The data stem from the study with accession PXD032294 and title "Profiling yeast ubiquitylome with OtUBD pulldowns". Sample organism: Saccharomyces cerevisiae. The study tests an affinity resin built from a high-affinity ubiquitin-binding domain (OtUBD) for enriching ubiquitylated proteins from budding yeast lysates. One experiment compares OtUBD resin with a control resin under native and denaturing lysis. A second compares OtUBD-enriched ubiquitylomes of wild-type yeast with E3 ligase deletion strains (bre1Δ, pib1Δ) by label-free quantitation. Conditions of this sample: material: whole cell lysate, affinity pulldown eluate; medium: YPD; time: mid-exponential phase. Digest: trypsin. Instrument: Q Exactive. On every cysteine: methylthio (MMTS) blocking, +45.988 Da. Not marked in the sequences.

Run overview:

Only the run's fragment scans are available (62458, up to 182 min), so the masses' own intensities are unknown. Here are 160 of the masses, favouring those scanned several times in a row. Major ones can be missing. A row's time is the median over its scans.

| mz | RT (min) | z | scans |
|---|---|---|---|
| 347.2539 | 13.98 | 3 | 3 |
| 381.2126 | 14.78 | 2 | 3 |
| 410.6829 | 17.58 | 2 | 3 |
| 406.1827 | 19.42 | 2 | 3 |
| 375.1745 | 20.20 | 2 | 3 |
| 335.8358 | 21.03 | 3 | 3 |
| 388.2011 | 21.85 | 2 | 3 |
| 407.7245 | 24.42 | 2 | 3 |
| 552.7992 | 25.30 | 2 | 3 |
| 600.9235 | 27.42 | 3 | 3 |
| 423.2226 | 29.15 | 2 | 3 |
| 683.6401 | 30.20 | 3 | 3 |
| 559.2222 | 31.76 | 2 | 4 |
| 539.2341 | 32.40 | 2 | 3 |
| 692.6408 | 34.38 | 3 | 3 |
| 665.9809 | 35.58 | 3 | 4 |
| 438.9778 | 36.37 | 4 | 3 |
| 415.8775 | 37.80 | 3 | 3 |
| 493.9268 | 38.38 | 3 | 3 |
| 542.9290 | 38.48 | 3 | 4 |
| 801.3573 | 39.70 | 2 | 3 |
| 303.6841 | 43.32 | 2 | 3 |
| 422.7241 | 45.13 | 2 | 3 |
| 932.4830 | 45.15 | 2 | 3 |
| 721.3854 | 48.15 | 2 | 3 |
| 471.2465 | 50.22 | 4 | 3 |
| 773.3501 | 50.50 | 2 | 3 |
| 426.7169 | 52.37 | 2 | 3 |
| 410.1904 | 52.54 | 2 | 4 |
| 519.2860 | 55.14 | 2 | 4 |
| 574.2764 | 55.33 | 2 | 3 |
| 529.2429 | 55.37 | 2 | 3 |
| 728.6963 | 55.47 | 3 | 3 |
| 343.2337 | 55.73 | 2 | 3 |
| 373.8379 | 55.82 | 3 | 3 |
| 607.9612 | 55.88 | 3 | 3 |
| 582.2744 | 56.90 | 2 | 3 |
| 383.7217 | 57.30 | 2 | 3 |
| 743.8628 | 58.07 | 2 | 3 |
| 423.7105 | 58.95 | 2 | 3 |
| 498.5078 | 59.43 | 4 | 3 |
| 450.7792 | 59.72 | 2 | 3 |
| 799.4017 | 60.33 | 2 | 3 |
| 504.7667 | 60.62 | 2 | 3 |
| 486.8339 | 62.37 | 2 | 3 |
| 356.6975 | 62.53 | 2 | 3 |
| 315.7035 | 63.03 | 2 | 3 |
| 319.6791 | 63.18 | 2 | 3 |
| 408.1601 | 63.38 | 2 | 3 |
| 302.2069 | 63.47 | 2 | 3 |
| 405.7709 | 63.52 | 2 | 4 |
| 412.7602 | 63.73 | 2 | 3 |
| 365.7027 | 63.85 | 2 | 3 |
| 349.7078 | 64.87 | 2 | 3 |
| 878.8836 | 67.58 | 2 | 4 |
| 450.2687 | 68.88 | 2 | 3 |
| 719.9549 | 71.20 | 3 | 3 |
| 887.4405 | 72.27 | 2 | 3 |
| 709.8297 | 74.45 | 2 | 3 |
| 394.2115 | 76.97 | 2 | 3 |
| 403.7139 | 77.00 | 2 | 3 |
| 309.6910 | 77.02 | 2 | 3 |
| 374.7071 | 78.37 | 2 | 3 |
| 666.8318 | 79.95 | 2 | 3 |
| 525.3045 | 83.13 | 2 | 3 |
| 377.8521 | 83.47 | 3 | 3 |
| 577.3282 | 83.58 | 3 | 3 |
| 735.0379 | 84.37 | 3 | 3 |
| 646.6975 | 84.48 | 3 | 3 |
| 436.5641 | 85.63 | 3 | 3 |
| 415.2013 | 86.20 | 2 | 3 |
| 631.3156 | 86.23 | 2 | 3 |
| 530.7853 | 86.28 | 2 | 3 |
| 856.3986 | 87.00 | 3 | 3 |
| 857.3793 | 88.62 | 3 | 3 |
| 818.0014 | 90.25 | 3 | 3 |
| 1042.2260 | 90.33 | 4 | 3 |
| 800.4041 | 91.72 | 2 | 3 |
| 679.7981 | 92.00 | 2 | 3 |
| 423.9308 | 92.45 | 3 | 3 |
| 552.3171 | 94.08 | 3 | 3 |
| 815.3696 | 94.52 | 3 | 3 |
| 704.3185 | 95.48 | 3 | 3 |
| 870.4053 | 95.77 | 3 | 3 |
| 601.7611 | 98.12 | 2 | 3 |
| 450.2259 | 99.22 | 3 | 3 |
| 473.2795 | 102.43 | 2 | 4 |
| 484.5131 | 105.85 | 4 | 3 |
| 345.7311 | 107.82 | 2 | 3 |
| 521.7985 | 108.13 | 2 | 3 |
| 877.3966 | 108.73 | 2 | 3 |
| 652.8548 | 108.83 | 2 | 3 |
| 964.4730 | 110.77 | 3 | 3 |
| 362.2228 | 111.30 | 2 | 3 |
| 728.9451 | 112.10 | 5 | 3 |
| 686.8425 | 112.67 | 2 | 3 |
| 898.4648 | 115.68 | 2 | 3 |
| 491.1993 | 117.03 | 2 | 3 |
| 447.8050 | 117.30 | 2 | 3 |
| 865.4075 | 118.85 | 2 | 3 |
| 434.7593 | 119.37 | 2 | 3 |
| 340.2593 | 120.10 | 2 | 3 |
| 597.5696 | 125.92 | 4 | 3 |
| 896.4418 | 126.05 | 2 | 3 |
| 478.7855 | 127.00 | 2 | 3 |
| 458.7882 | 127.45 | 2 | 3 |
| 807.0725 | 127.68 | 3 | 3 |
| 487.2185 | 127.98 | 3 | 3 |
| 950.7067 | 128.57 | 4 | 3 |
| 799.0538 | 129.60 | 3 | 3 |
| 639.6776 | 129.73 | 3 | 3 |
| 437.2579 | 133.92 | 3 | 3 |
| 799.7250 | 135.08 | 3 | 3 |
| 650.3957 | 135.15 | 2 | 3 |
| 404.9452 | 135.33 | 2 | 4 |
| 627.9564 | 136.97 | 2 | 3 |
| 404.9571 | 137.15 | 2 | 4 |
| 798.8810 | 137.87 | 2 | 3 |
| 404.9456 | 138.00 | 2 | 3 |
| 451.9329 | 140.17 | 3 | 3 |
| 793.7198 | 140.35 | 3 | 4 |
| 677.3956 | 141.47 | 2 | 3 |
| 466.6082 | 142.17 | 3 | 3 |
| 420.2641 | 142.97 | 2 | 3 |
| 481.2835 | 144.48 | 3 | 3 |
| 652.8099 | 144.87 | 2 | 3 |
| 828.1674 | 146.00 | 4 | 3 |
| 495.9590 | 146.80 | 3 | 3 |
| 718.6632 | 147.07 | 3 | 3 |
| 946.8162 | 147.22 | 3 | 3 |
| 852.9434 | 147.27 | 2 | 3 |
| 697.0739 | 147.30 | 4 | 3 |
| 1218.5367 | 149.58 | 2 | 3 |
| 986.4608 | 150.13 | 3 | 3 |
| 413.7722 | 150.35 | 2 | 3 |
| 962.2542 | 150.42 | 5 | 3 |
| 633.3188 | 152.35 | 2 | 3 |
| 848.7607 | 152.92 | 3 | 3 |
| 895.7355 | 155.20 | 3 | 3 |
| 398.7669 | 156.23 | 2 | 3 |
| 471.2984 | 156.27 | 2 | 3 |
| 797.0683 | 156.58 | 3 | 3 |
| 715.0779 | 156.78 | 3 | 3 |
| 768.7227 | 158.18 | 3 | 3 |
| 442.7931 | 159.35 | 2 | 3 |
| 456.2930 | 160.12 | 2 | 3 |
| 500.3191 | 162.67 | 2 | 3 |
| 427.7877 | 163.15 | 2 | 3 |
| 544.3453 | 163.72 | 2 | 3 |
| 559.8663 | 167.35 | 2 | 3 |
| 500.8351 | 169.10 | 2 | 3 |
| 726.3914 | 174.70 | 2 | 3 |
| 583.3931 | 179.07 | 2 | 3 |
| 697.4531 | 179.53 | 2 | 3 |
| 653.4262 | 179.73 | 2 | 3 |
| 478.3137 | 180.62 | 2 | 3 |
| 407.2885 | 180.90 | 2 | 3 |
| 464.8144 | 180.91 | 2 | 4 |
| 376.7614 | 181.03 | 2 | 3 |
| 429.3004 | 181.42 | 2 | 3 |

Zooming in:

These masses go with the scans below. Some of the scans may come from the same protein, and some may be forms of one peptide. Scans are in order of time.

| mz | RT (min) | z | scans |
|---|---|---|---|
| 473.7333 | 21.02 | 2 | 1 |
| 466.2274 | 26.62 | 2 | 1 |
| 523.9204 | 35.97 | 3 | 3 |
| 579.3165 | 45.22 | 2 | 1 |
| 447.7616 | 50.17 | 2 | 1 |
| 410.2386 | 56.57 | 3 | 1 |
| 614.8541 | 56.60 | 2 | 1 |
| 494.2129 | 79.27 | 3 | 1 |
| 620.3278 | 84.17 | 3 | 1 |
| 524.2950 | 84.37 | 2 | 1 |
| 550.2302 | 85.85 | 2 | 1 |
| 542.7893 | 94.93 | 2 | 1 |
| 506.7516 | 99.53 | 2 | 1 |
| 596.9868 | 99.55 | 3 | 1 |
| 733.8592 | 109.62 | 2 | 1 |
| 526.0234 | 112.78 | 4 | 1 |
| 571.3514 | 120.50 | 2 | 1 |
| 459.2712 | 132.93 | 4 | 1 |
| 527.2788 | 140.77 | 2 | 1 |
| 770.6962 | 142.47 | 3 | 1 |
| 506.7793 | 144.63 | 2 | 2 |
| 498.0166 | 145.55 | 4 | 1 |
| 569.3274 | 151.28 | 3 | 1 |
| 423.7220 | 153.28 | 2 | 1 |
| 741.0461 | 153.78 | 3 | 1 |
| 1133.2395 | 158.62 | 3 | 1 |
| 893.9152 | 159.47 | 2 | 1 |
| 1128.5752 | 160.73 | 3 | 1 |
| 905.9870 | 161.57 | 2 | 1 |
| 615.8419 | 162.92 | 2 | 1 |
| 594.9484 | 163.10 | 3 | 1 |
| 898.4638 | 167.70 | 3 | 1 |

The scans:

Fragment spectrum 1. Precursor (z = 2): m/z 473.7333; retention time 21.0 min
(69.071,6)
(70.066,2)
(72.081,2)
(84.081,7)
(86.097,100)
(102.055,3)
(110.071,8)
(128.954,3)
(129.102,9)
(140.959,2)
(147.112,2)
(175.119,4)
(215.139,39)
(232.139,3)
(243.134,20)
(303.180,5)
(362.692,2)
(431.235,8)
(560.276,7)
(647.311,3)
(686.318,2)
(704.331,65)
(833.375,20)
Candidate sequences:
1. IEGSEQAGR: 0.99
Source protein: Uncharacterized protein TRE1 (TRE1, Q08919)
Ion assignments: L/I immonium at 86.097, E immonium at 102.055, y_1 at 175.119, a_2 at 215.139, y_2 at 232.139, b_2 at 243.134, y_3 at 303.180, y_4 at 431.235, y_5 at 560.276, y_6 at 647.311, y_7-H2O at 686.318, y_7 at 704.331, y_8 at 833.375

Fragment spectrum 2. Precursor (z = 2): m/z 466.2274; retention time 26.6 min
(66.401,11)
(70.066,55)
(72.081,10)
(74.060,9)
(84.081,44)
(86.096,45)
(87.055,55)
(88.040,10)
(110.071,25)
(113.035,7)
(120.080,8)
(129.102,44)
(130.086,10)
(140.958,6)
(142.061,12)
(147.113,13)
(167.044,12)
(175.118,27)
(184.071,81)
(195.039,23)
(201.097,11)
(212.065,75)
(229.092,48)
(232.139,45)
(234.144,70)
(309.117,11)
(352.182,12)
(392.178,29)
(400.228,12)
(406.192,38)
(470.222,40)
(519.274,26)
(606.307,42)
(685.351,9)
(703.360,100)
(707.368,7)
Candidate sequences:
1. NNPSIGDSK: 0.99
Source protein: Nucleoporin NUP145 (NUP145, P49687)
Ion assignments: P immonium at 70.066, K-NH3 immonium at 84.081, L/I immonium at 86.096, a_1 at 87.055, D immonium at 88.040, y_1-H2O at 129.102, y_1-NH3 at 130.086, y_1 at 147.113, a_2 at 201.097, b_2-NH3 at 212.065, b_2 at 229.092, y_2 at 234.144, b_3-NH3 at 309.117, y_7++ at 352.182, y_4 at 406.192, internal PSIGD at 470.222, y_5 at 519.274, y_6 at 606.307, y_7-H2O at 685.351, y_7 at 703.360

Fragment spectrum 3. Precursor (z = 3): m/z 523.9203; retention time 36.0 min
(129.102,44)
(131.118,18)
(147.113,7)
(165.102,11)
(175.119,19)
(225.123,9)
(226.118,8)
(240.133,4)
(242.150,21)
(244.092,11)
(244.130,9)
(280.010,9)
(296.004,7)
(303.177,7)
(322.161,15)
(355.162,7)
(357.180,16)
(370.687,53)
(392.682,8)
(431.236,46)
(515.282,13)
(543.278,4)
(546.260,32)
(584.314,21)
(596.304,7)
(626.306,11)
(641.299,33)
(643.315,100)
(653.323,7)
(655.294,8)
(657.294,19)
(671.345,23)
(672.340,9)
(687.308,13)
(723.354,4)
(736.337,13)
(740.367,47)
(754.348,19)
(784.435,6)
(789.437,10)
Candidate sequences: no peptide assigned

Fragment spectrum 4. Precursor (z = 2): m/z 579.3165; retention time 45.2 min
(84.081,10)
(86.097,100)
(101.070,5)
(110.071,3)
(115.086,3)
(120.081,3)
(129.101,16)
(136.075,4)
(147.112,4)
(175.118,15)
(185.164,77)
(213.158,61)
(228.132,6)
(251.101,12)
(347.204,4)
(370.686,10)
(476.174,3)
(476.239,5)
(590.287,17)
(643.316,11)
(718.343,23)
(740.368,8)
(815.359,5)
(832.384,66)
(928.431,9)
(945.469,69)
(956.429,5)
Candidate sequences:
1. IVINQNETAR: 0.99
Source protein: Altered inheritance of mitochondria protein 44 (AIM44, Q99299)
Ion assignments: L/I immonium at 86.097, Q immonium at 101.070, y_1 at 175.118, a_2 at 185.164, b_2 at 213.158, internal IN at 228.132, y_3 at 347.204, y_4 at 476.239, y_5 at 590.287, y_6 at 718.343, y_7-NH3 at 815.359, y_7 at 832.384, y_8 at 945.469

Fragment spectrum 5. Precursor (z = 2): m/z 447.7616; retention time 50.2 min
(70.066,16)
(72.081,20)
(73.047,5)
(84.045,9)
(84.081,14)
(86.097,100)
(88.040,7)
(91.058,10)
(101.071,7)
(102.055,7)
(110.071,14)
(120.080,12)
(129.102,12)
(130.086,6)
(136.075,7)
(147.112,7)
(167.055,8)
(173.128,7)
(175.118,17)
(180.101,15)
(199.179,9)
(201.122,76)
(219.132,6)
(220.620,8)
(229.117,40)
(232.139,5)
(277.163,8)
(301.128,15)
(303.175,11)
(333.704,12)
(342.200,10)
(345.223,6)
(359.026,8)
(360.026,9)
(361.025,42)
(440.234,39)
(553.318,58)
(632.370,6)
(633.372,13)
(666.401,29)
Candidate sequences:
1. DLILHQR: 0.99
Source protein: Eukaryotic translation initiation factor 3 subunit B (PRT1, P06103)
Ion assignments: Q-NH3 immonium at 84.045, L/I immonium at 86.097, a_1 at 88.040, Q immonium at 101.071, H immonium at 110.071, y_1 at 175.118, a_2 at 201.122, b_2 at 229.117, y_4++ at 277.163, y_2 at 303.175, y_5++ at 333.704, b_3 at 342.200, y_3 at 440.234, y_4 at 553.318, y_5 at 666.401

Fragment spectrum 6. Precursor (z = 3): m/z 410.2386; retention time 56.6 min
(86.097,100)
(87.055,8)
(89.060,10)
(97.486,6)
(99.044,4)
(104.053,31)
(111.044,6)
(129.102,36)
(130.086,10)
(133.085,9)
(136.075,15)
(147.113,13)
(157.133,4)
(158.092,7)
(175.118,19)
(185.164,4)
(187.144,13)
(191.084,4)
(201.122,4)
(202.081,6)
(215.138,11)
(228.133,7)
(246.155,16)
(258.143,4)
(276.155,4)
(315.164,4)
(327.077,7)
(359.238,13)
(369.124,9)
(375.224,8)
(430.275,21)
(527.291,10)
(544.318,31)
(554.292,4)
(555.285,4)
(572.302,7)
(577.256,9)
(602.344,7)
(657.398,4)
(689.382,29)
Candidate sequences:
1. SKPSTALNAIAR: 0.99
Source protein: Altered inheritance of mitochondria protein 44 (AIM44, Q99299)
Ion assignments: L/I immonium at 86.097, N immonium at 87.055, y_1-NH3 at 158.092, y_1 at 175.118, internal LN at 228.133, y_2 at 246.155, y_3 at 359.238, y_4 at 430.275, y_5-NH3 at 527.291, y_5 at 544.318, b_6-H2O at 554.292, b_6 at 572.302, y_6 at 657.398

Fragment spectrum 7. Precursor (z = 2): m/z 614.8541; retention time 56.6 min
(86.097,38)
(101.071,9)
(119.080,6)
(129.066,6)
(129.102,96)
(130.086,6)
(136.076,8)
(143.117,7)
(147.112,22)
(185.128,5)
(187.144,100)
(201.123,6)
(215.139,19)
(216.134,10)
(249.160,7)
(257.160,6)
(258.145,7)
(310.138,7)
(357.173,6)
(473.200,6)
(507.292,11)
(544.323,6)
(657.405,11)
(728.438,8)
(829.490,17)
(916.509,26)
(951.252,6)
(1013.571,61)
Candidate sequences:
1. SKPSTALNAIAR: 0.99
Source protein: Altered inheritance of mitochondria protein 44 (AIM44, Q99299)
Ion assignments: L/I immonium at 86.097, b_2 at 216.134, y_10++ at 507.292, y_5 at 544.323, y_6 at 657.405, y_7 at 728.438, y_8 at 829.490, y_9 at 916.509, y_10 at 1013.571

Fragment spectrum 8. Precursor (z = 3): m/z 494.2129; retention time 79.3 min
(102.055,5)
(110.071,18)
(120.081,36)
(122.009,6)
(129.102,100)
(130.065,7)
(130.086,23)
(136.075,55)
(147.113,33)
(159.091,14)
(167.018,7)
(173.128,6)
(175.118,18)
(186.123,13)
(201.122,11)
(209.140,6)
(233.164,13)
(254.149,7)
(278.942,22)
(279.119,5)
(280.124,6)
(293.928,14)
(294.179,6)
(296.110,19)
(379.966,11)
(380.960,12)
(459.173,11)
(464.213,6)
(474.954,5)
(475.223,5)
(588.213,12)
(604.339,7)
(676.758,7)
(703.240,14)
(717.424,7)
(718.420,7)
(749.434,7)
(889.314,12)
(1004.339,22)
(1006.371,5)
Candidate sequences:
1. KYGKDWDEYCK: 0.99
Source protein: Delta(24(24(1)))-sterol reductase ERG4 (ERG4, P25340)
Ion assignments: E immonium at 102.055, y_1-H2O at 129.102, y_1-NH3 at 130.086, Y immonium at 136.075, y_1 at 147.113, W immonium at 159.091, y_2 at 296.110, y_3 at 459.173, internal YGKD at 464.213, y_4 at 588.213, y_10++ at 676.758, y_5 at 703.240, y_6 at 889.314, y_7 at 1004.339

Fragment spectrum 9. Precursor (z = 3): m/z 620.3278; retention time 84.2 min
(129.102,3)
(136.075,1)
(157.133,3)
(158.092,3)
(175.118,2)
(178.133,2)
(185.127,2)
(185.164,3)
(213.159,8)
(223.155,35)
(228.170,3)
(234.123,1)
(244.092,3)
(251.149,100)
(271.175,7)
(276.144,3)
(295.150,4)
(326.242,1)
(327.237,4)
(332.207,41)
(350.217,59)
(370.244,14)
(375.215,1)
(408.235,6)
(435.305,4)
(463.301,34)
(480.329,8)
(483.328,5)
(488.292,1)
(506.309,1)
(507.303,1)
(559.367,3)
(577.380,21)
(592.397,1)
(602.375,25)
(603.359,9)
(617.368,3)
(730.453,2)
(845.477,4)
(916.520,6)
Candidate sequences: no reliable match

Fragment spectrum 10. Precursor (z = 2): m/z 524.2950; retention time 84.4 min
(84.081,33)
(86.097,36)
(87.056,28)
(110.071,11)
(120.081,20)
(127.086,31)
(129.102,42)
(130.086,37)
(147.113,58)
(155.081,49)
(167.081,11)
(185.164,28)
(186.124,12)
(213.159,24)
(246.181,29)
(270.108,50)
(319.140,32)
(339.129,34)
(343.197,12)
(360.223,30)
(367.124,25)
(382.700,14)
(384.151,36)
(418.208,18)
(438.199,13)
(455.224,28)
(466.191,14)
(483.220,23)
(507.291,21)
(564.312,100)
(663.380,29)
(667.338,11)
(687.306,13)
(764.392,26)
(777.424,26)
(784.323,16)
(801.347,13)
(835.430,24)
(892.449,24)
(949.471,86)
Candidate sequences: unknown

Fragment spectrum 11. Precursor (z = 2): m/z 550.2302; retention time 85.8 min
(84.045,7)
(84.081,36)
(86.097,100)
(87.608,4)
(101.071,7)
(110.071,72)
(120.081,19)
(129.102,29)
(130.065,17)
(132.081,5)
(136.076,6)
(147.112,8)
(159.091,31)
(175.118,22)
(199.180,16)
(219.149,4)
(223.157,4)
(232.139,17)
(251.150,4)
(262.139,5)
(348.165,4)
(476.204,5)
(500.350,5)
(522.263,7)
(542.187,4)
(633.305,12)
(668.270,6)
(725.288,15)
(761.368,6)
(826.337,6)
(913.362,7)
Candidate sequences:
1. WSTGGCSIDK: 0.99
Source protein: Nucleoporin NUP145 (NUP145, P49687)
Ion assignments: K-NH3 immonium at 84.081, L/I immonium at 86.097, y_1-H2O at 129.102, y_1 at 147.112, W immonium at 159.091, y_2 at 262.139, y_6 at 668.270, y_7 at 725.288, y_8 at 826.337, y_9 at 913.362

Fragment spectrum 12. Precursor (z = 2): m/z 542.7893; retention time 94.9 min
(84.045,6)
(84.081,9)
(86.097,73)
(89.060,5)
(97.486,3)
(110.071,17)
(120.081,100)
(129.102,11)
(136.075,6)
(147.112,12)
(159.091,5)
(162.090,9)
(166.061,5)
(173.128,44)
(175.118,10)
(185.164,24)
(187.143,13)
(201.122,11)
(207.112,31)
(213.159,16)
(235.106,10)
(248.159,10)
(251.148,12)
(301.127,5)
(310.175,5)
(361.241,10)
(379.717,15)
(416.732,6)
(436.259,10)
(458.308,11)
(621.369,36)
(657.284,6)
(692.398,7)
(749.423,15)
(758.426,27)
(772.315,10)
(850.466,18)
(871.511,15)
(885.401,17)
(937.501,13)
Candidate sequences:
1. FSTGSMLLTK: 0.99
Source protein: Nucleoporin NUP145 (NUP145, P49687)
Ion assignments: K-NH3 immonium at 84.081, L/I immonium at 86.097, F immonium at 120.081, y_1-H2O at 129.102, y_1 at 147.112, a_2 at 207.112, b_2 at 235.106, y_2 at 248.159, y_3 at 361.241, y_8-H2O++ at 416.732, y_6 at 692.398, y_7 at 749.423, y_8 at 850.466, y_9 at 937.501

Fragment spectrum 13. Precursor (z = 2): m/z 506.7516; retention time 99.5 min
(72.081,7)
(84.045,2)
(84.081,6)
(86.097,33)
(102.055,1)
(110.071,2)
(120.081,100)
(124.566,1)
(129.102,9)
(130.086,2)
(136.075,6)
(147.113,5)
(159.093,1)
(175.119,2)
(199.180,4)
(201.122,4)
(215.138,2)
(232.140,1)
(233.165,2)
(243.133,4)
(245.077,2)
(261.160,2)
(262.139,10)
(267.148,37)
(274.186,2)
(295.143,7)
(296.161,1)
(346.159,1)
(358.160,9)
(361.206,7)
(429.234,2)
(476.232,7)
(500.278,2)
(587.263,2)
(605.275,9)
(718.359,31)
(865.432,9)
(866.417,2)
Candidate sequences:
1. FFIEDVDK: 0.99
Source protein: Cytosolic neutral trehalase (NTH1, P32356)
Ion assignments: V immonium at 72.081, E-H2O immonium at 84.045, K-NH3 immonium at 84.081, L/I immonium at 86.097, E immonium at 102.055, F immonium at 120.081, y_1-H2O at 129.102, y_1-NH3 at 130.086, y_1 at 147.113, internal IE-CO at 215.138, internal FI-CO at 233.165, internal IE at 243.133, internal ED at 245.077, internal FI at 261.160, y_2 at 262.139, a_2 at 267.148, b_2 at 295.143, internal IED at 358.160, y_3 at 361.206, y_4 at 476.232, y_5-H2O at 587.263, y_5 at 605.275, y_6 at 718.359, y_7 at 865.432

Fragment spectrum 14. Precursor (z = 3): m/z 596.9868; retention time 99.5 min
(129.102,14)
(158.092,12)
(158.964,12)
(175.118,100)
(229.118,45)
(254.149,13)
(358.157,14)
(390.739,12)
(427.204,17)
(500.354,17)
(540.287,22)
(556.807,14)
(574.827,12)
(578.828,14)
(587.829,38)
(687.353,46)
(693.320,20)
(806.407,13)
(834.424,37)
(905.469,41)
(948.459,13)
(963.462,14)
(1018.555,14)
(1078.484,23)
Candidate sequences:
1. IKEPKLDEFFLHDR isolated at M+2: 0.99
Source protein: Cytosolic neutral trehalase (NTH1, P32356)
Ion assignments: y_1-NH3 at 158.092, y_1 at 175.118, internal LD at 229.118, internal LDE at 358.157, y_3 at 427.204, y_4 at 540.287, y_5 at 687.353, y_6 at 834.424, y_7 at 963.462, y_8 at 1078.484

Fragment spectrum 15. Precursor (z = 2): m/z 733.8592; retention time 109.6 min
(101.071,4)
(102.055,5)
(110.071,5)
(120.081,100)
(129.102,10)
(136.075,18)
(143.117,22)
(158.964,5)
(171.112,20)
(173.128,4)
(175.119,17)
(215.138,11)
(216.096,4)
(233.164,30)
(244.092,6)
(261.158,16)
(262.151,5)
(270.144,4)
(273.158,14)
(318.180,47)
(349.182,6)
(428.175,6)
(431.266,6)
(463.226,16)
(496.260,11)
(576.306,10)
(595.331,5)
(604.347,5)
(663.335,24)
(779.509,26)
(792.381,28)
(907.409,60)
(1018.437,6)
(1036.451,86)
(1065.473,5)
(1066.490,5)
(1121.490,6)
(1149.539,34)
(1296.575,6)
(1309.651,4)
Candidate sequences:
1. GLFLEDESLNSSR: 0.99
Source protein: Uncharacterized protein YBR255C-A (YBR255C-A, Q3E776)
Ion assignments: E immonium at 102.055, F immonium at 120.081, a_2 at 143.117, b_2 at 171.112, y_1 at 175.119, internal LF-CO at 233.164, internal LF at 261.158, y_2 at 262.151, b_3 at 318.180, y_3 at 349.182, b_4 at 431.266, y_4 at 463.226, y_5 at 576.306, y_6 at 663.335, y_7 at 792.381, y_8 at 907.409, y_9-H2O at 1018.437, y_9 at 1036.451, y_10 at 1149.539

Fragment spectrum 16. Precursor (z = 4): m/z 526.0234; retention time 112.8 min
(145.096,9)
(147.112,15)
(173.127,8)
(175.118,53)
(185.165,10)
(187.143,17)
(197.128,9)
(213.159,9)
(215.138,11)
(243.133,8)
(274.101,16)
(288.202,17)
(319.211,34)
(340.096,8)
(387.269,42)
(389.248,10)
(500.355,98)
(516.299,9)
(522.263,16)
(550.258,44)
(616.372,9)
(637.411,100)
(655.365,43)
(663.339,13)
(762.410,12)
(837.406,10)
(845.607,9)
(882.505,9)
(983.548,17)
Candidate sequences: no reliable match

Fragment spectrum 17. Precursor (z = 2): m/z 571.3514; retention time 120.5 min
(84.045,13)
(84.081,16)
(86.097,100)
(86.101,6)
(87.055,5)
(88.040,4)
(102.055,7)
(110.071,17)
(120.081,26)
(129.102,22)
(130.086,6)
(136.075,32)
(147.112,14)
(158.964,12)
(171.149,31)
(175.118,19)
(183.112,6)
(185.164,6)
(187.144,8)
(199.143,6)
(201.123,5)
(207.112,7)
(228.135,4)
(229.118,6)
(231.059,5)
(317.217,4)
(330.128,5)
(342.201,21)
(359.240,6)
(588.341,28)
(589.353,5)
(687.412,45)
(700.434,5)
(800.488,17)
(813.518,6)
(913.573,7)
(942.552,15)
Candidate sequences:
1. LDLLVQTAIR: 0.99
Source protein: Uncharacterized protein TRE1 (TRE1, Q08919)
Ion assignments: Q-NH3 immonium at 84.045, L/I immonium at 86.097, D immonium at 88.040, y_1 at 175.118, a_2 at 201.123, internal VQ at 228.135, b_2 at 229.118, b_3 at 342.201, y_3 at 359.240, y_5 at 588.341, y_6 at 687.412, y_7 at 800.488, y_8 at 913.573

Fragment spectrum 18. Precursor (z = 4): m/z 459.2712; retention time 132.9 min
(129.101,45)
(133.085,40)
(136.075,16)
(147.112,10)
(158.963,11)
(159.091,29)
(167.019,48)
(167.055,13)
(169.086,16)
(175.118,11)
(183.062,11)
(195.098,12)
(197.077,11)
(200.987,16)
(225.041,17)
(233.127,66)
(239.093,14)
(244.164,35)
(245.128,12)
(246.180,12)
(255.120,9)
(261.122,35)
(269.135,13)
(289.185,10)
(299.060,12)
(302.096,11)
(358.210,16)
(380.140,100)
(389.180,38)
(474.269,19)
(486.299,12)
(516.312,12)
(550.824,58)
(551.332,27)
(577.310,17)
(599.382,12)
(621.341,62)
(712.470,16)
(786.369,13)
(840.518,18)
Candidate sequences:
1. KTFPFLPYQILKNPK: 0.99
Source protein: Delta(24(24(1)))-sterol reductase ERG4 (ERG4, P25340)
Ion assignments: y_1-H2O at 129.101, Y immonium at 136.075, y_1 at 147.112, y_2 at 244.164, y_3 at 358.210, internal PYQ at 389.180, b_4 at 474.269, y_4 at 486.299, y_9++ at 550.824, y_5 at 599.382, b_5 at 621.341, y_6 at 712.470, y_7 at 840.518

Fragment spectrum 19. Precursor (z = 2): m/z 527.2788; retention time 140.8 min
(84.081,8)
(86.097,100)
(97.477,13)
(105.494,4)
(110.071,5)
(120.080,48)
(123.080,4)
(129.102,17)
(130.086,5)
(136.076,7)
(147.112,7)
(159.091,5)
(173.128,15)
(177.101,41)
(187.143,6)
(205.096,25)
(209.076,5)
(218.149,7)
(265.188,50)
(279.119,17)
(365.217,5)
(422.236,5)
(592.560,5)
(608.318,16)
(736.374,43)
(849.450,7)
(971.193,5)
Candidate sequences:
1. GFLGAWGFAK: 0.99
Source protein: Coatomer subunit zeta (RET3, P53600)
Ion assignments: K-NH3 immonium at 84.081, L/I immonium at 86.097, F immonium at 120.080, y_1-H2O at 129.102, y_1-NH3 at 130.086, y_1 at 147.112, W immonium at 159.091, a_2 at 177.101, b_2 at 205.096, y_2 at 218.149, y_3 at 365.217, y_4 at 422.236, y_5 at 608.318, y_7 at 736.374, y_8 at 849.450

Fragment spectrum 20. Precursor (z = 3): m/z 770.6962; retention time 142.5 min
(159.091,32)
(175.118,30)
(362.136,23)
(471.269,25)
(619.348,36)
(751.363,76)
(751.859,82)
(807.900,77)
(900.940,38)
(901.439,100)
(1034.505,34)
Candidate sequences:
1. ESYEWLCDQVHVFRPAQR isolated at M+1: 0.90
Source protein: Glutamine--tRNA ligase (GLN4, P13188)
Ion assignments: W immonium at 159.091, y_1 at 175.118, b_3-H2O at 362.136, y_4 at 471.269, y_10++ at 619.348, y_12++ at 751.363, y_12++ isotope at 751.859, y_13++ at 807.900, y_14++ at 900.940, y_14++ isotope at 901.439

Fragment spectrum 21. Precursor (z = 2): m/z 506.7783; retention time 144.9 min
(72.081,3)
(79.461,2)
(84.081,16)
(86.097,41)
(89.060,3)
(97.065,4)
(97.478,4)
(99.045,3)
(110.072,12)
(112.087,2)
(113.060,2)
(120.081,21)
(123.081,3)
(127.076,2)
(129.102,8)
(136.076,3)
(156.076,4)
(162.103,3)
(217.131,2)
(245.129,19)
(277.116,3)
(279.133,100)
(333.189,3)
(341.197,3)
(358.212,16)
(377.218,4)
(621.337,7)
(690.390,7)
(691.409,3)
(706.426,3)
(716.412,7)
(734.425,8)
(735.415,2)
Candidate sequences:
1. KTFPFLPY: 0.35
Source protein: Delta(24(24(1)))-sterol reductase ERG4 (ERG4, P25340), if the peptide is right
Ion assignments: K-NH3 immonium at 84.081, L/I immonium at 86.097, F immonium at 120.081, Y immonium at 136.076, internal FP-CO at 217.131, internal FP at 245.129, y_2 at 279.133, internal PFL at 358.212, b_3 at 377.218, b_5 at 621.337, a_6 at 706.426, b_6-H2O at 716.412, b_6 at 734.425

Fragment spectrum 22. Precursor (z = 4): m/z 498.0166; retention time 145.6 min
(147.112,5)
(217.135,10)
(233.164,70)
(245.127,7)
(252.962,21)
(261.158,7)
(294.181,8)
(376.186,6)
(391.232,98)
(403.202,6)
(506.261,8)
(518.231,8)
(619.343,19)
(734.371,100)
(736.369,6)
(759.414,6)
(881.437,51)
Candidate sequences: unassigned

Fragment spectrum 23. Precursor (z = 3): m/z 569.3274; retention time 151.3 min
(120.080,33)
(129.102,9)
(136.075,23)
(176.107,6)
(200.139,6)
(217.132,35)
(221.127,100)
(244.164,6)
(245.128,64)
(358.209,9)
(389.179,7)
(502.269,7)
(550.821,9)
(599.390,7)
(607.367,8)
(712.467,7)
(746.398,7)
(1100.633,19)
Relative to scan 18, this peptide measures about 128.10 Da lighter. The peaks in common include scan 18's y_2, y_3, y_5, y_6 and y_9++.
Candidate sequences:
1. TFPFLPYQILKNPK: 0.90
Source protein: Delta(24(24(1)))-sterol reductase ERG4 (ERG4, P25340)
Ion assignments: F immonium at 120.080, y_1-H2O at 129.102, Y immonium at 136.075, internal FP-CO at 217.132, a_2 at 221.127, y_2 at 244.164, internal FP at 245.128, y_3 at 358.209, internal PYQ at 389.179, y_9++ at 550.821, y_5 at 599.390, y_10++ at 607.367, y_6 at 712.467, y_9 at 1100.633

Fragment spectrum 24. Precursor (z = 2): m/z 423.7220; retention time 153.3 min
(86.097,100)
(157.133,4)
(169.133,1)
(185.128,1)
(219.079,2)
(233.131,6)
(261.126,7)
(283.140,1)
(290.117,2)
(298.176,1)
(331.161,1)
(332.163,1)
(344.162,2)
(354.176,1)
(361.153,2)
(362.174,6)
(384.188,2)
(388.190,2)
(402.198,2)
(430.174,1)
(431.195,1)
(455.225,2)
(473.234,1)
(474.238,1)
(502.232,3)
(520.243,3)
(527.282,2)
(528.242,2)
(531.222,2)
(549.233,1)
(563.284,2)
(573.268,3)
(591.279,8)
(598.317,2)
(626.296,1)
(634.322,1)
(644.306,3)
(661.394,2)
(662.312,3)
Candidate sequences:
1. M(+15.99)ALPPSSK: 0.50
Source protein: Peroxisomal membrane protein PEX29 (PEX29, Q03370), if the peptide is right
Ion assignments: L/I immonium at 86.097, internal AL-CO at 157.133, internal AL at 185.128, b_2 at 219.079, b_3 at 332.163

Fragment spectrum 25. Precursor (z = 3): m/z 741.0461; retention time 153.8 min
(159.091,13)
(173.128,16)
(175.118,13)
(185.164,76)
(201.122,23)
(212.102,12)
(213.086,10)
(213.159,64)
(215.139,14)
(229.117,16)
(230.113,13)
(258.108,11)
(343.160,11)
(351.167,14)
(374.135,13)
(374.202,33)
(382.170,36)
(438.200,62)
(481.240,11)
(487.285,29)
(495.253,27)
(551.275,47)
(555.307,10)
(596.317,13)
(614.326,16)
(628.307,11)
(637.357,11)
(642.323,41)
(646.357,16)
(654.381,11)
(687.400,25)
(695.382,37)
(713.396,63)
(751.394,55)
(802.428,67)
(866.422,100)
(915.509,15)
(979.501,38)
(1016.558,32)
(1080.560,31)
Candidate sequences:
1. LVLDNVETQETIDSLISGM(+15.99)K: 0.99
Source protein: Nucleoporin NUP145 (NUP145, P49687)
Ion assignments: internal SL-CO at 173.128, a_2 at 185.164, internal SL at 201.122, internal TQ-H2O at 212.102, b_2 at 213.159, internal TI at 215.139, internal LD at 229.117, internal TQ at 230.113, internal QE at 258.108, internal LDN at 343.160, y_3 at 351.167, y_4-CH4SO at 374.202, y_4 at 438.200, y_5-CH4SO at 487.285, y_5 at 551.275, b_5 at 555.307, b_6-NH3 at 637.357, y_6-H2O at 646.357, b_6 at 654.381, y_7-CH4SO at 687.400, y_7 at 751.394, y_8-CH4SO at 802.428, y_8 at 866.422, y_9-CH4SO at 915.509, y_9 at 979.501, y_10-CH4SO at 1016.558, y_10 at 1080.560

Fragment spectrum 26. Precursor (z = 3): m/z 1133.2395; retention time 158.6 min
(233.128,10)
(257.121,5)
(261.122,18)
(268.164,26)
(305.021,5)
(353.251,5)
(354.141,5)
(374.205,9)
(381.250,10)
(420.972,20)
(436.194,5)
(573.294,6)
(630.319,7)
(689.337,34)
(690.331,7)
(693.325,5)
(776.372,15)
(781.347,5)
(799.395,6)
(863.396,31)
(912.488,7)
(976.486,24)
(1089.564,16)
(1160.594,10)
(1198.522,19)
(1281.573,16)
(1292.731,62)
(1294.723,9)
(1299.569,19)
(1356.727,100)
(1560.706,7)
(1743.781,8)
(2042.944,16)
Candidate sequences:
1. VDNVHQFGDWTPYLAQGIPVAIISSPGVM(+15.99)NR: 0.90
Source protein: Uncharacterized protein TRE1 (TRE1, Q08919)
Ion assignments: internal PY-CO at 233.128, internal AQG at 257.121, internal PY at 261.122, internal GIP at 268.164, internal PYL at 374.205, internal IPVA at 381.250, y_3 at 436.194, internal PYLAQG at 630.319, y_6 at 689.337, b_6 at 693.325, y_7 at 776.372, y_8 at 863.396, y_9-CH4SO at 912.488, y_9 at 976.486, y_10 at 1089.564, y_11 at 1160.594, b_10 at 1198.522, b_11-H2O at 1281.573, y_13-CH4SO at 1292.731, b_11 at 1299.569, y_13 at 1356.727, b_15 at 1743.781

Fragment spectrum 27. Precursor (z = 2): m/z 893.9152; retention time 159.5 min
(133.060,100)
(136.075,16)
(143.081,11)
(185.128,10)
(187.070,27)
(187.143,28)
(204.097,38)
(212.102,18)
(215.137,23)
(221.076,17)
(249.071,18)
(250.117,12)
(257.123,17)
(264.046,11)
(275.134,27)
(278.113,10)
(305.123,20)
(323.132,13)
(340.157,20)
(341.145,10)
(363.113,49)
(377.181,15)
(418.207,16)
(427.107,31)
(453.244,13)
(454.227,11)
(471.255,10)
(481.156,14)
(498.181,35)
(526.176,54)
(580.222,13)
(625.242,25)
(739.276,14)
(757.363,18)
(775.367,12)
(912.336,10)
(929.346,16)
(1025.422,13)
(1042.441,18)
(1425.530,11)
Candidate sequences:
1. VCNYVNW(+3.99)IQQTIAAN: 0.90
Source protein: Trypsin (P00761, Sus scrofa), a common contaminant
Ion assignments: y_1 at 133.060, Y immonium at 136.075, internal AA at 143.081, internal IA at 185.128, y_2-NH3 at 187.070, internal TI-CO at 187.143, y_2 at 204.097, internal TI at 215.137, a_2 at 221.076, b_2 at 249.071, internal NY-CO at 250.117, y_3-H2O at 257.123, internal CN at 264.046, y_3 at 275.134, internal NY at 278.113, internal NW(+3.99) at 305.123, b_3 at 363.113, internal NYV at 377.181, internal NW(+3.99)I at 418.207, internal CNY at 427.107, y_5-H2O at 471.255, a_4 at 498.181, b_4 at 526.176, b_5 at 625.242, b_7-NH3 at 912.336, b_8-NH3 at 1025.422, b_8 at 1042.441

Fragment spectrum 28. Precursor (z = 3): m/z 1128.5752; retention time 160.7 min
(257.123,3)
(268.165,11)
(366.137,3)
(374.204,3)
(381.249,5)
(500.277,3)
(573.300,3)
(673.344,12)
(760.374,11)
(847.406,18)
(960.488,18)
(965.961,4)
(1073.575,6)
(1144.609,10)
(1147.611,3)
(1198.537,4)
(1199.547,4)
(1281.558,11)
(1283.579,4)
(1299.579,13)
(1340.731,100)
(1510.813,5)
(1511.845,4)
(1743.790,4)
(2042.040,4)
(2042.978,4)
Candidate sequences:
1. VDNVHQFGDWTPYLAQGIPVAIISSPGVMNR isolated at M+2: 0.90
Source protein: Uncharacterized protein TRE1 (TRE1, Q08919)
Ion assignments: internal AQG at 257.123, internal GIP at 268.165, internal PYL at 374.204, internal IPVA at 381.249, internal PYLAQ at 573.300, y_6 at 673.344, y_7 at 760.374, y_8 at 847.406, y_9 at 960.488, y_10 at 1073.575, y_11 at 1144.609, b_11-H2O at 1281.558, b_11 at 1299.579, y_13 at 1340.731

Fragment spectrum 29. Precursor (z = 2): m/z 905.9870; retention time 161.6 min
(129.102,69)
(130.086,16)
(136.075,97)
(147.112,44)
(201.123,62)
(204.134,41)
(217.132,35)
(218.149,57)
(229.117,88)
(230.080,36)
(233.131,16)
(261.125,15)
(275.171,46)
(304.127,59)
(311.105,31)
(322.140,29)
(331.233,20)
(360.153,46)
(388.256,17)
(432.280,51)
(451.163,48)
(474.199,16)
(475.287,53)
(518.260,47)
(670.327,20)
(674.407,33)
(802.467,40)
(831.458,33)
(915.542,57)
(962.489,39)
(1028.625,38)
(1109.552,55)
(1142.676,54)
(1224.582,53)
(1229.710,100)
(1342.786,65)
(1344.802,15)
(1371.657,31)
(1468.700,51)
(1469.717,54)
Candidate sequences:
1. GTYM(+15.99)LSNLLQELTIAK: 0.99
Source protein: Cytosolic neutral trehalase (NTH1, P32356) (or a close relative)
Ion assignments: y_1-H2O at 129.102, y_1-NH3 at 130.086, Y immonium at 136.075, y_1 at 147.112, y_2-NH3 at 201.123, y_2 at 218.149, internal M(+15.99)L-CO at 233.131, internal M(+15.99)L at 261.125, b_3-H2O at 304.127, internal YM(+15.99) at 311.105, b_3 at 322.140, y_3 at 331.233, y_4 at 432.280, b_4-H2O at 451.163, b_5-CH4SO at 518.260, y_6 at 674.407, y_7 at 802.467, y_8 at 915.542, y_9 at 1028.625, y_10 at 1142.676, y_11 at 1229.710, y_12 at 1342.786

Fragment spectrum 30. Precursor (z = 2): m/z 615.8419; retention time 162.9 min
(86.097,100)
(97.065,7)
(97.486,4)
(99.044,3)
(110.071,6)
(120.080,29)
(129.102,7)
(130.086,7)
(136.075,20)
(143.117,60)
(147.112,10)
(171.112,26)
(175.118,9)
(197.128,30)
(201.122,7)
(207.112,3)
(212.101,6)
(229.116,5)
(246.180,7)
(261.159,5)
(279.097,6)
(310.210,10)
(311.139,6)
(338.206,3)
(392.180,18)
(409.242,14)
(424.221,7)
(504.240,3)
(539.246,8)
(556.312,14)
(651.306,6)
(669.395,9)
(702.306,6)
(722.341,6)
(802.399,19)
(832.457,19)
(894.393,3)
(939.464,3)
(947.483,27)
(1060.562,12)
Candidate sequences:
1. GLLDYLFYVK: 0.99
Source protein: RNA exonuclease NGL2 (NGL2, Q03264)
Ion assignments: L/I immonium at 86.097, F immonium at 120.080, y_1-H2O at 129.102, y_1-NH3 at 130.086, Y immonium at 136.075, a_2 at 143.117, y_1 at 147.112, b_2 at 171.112, internal LD-CO at 201.122, internal LD at 229.116, y_2 at 246.180, internal LF at 261.159, internal DY at 279.097, internal FY at 311.139, internal LDY at 392.180, y_3 at 409.242, internal YLF at 424.221, internal DYLF at 539.246, y_4 at 556.312, y_5 at 669.395, y_6 at 832.457, y_7 at 947.483, y_8 at 1060.562

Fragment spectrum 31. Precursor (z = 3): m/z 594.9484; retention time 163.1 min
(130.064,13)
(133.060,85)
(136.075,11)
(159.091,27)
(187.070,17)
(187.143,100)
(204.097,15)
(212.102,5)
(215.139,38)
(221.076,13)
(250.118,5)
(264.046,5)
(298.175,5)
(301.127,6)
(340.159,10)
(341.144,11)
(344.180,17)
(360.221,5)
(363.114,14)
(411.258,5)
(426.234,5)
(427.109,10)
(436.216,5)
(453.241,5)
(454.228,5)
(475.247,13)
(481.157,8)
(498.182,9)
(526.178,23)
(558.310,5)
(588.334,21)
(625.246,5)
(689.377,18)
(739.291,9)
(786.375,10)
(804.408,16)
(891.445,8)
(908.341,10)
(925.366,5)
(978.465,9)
Compared with scan 27, the neutral mass is about 3.99 Da lighter. The peaks in common include that scan's b_3, b_4, b_5, y_1 and y_2.
Candidate sequences:
1. VCNYVNWIQQTIAAN: 0.99
Source protein: Trypsin (P00761, Sus scrofa), a common contaminant
Ion assignments: y_1 at 133.060, Y immonium at 136.075, W immonium at 159.091, y_2-NH3 at 187.070, y_2 at 204.097, a_2 at 221.076, b_3 at 363.114, internal CNY at 427.109, a_4 at 498.182, b_4 at 526.178, b_5 at 625.246, b_6 at 739.291, b_7-NH3 at 908.341, b_7 at 925.366

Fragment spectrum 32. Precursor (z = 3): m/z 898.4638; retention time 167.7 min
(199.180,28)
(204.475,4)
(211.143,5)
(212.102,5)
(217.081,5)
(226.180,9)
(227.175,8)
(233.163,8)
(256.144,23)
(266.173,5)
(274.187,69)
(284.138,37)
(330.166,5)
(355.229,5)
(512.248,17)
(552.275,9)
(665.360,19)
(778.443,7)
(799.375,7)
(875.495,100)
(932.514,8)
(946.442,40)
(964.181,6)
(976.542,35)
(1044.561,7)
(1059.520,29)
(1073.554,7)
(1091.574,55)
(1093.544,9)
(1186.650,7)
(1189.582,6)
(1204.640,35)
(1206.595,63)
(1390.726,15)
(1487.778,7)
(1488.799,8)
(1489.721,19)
Candidate sequences:
1. IFNEGTHFIFPWLDTPIIYDVR: 0.99
Source protein: Prohibitin-2 (PHB2, P50085)
Ion assignments: internal II-CO at 199.180, internal PI at 211.143, internal DT at 217.081, internal II at 227.175, a_2 at 233.163, internal PW-CO at 256.144, y_2 at 274.187, internal PW at 284.138, internal LDT at 330.166, internal PWLD at 512.248, y_4 at 552.275, y_5 at 665.360, y_6 at 778.443, b_7 at 799.375, y_7 at 875.495, b_8 at 946.442, y_8 at 976.542, b_9 at 1059.520, y_9-H2O at 1073.554, y_9 at 1091.574, y_10-H2O at 1186.650, b_10 at 1206.595, y_11 at 1390.726, y_12 at 1487.778, b_12 at 1489.721

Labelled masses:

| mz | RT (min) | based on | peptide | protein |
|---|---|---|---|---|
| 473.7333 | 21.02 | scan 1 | IEGSEQAGR | TRE1 |
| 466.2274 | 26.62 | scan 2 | NNPSIGDSK | NUP145 |
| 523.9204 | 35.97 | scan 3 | not assigned | - |
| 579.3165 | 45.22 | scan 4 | IVINQNETAR | AIM44 |
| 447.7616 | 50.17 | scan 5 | DLILHQR | PRT1 |
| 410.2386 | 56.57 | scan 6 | SKPSTALNAIAR | AIM44 |
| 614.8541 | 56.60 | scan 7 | SKPSTALNAIAR | AIM44 |
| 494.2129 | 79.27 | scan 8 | KYGKDWDEYCK | ERG4 |
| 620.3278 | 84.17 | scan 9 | not assigned | - |
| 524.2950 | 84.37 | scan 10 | not assigned | - |
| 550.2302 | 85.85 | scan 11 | WSTGGCSIDK | NUP145 |
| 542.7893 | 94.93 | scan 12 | FSTGSMLLTK | NUP145 |
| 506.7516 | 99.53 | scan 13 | FFIEDVDK | NTH1 |
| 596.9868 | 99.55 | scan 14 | IKEPKLDEFFLHDR isolated at M+2 | NTH1 |
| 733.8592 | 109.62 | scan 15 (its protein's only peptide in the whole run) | GLFLEDESLNSSR | YBR255C-A (rests on one peptide) |
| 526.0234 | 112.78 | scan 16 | not assigned | - |
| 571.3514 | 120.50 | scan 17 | LDLLVQTAIR | TRE1 |
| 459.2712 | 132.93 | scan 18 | KTFPFLPYQILKNPK | ERG4 |
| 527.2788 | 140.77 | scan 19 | GFLGAWGFAK | RET3 |
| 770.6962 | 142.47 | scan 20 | ESYEWLCDQVHVFRPAQR isolated at M+1 | GLN4 |
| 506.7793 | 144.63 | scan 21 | KTFPFLPY (only a guess) | ERG4, if the peptide is right |
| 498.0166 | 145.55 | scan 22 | not assigned | - |
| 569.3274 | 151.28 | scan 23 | TFPFLPYQILKNPK | ERG4 |
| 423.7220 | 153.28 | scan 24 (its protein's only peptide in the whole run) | M(+15.99)ALPPSSK (only a guess) | PEX29, if the peptide is right (rests on one peptide) |
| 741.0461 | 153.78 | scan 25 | LVLDNVETQETIDSLISGM(+15.99)K | NUP145 |
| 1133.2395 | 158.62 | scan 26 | VDNVHQFGDWTPYLAQGIPVAIISSPGVM(+15.99)NR | TRE1 |
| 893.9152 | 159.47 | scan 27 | VCNYVNW(+3.99)IQQTIAAN | Trypsin (P00761) of Sus scrofa, a contaminant |
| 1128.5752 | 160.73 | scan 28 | VDNVHQFGDWTPYLAQGIPVAIISSPGVMNR isolated at M+2 | TRE1 |
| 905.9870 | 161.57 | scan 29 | GTYM(+15.99)LSNLLQELTIAK | NTH1 (or a close relative) |
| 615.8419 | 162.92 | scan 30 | GLLDYLFYVK | NGL2 |
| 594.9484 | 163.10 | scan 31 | VCNYVNWIQQTIAAN | Trypsin (P00761) of Sus scrofa, a contaminant |
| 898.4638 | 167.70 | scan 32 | IFNEGTHFIFPWLDTPIIYDVR | PHB2 |

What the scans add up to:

- Scans 1, 17, 26 and 28: 3 peptides of Uncharacterized protein TRE1 (TRE1, Q08919). These scans cover residues 390-399, 411-419 and 539-569 of its 783 residues.
- Scans 2, 11, 12 and 25: 4 peptides of Nucleoporin NUP145 (NUP145, P49687). These scans cover residues 759-768, 949-958, 1228-1247 and 1278-1286 of its 1317 residues.
- Scans 4, 6 and 7: 2 peptides of Altered inheritance of mitochondria protein 44 (AIM44, Q99299). These scans cover residues 102-111 and 471-482 of its 758 residues.
- Scans 8, 18 and 23: 3 peptides of Delta(24(24(1)))-sterol reductase ERG4 (ERG4, P25340). These scans cover residues 368-382 and 452-462 of its 473 residues. Scan 21 may belong here too.
- Scans 13, 14 and 29: 3 peptides of Cytosolic neutral trehalase (NTH1, P32356). These scans cover residues 97-104, 148-163 and 457-470 of its 751 residues. 1 of the peptides could also come from a close relative.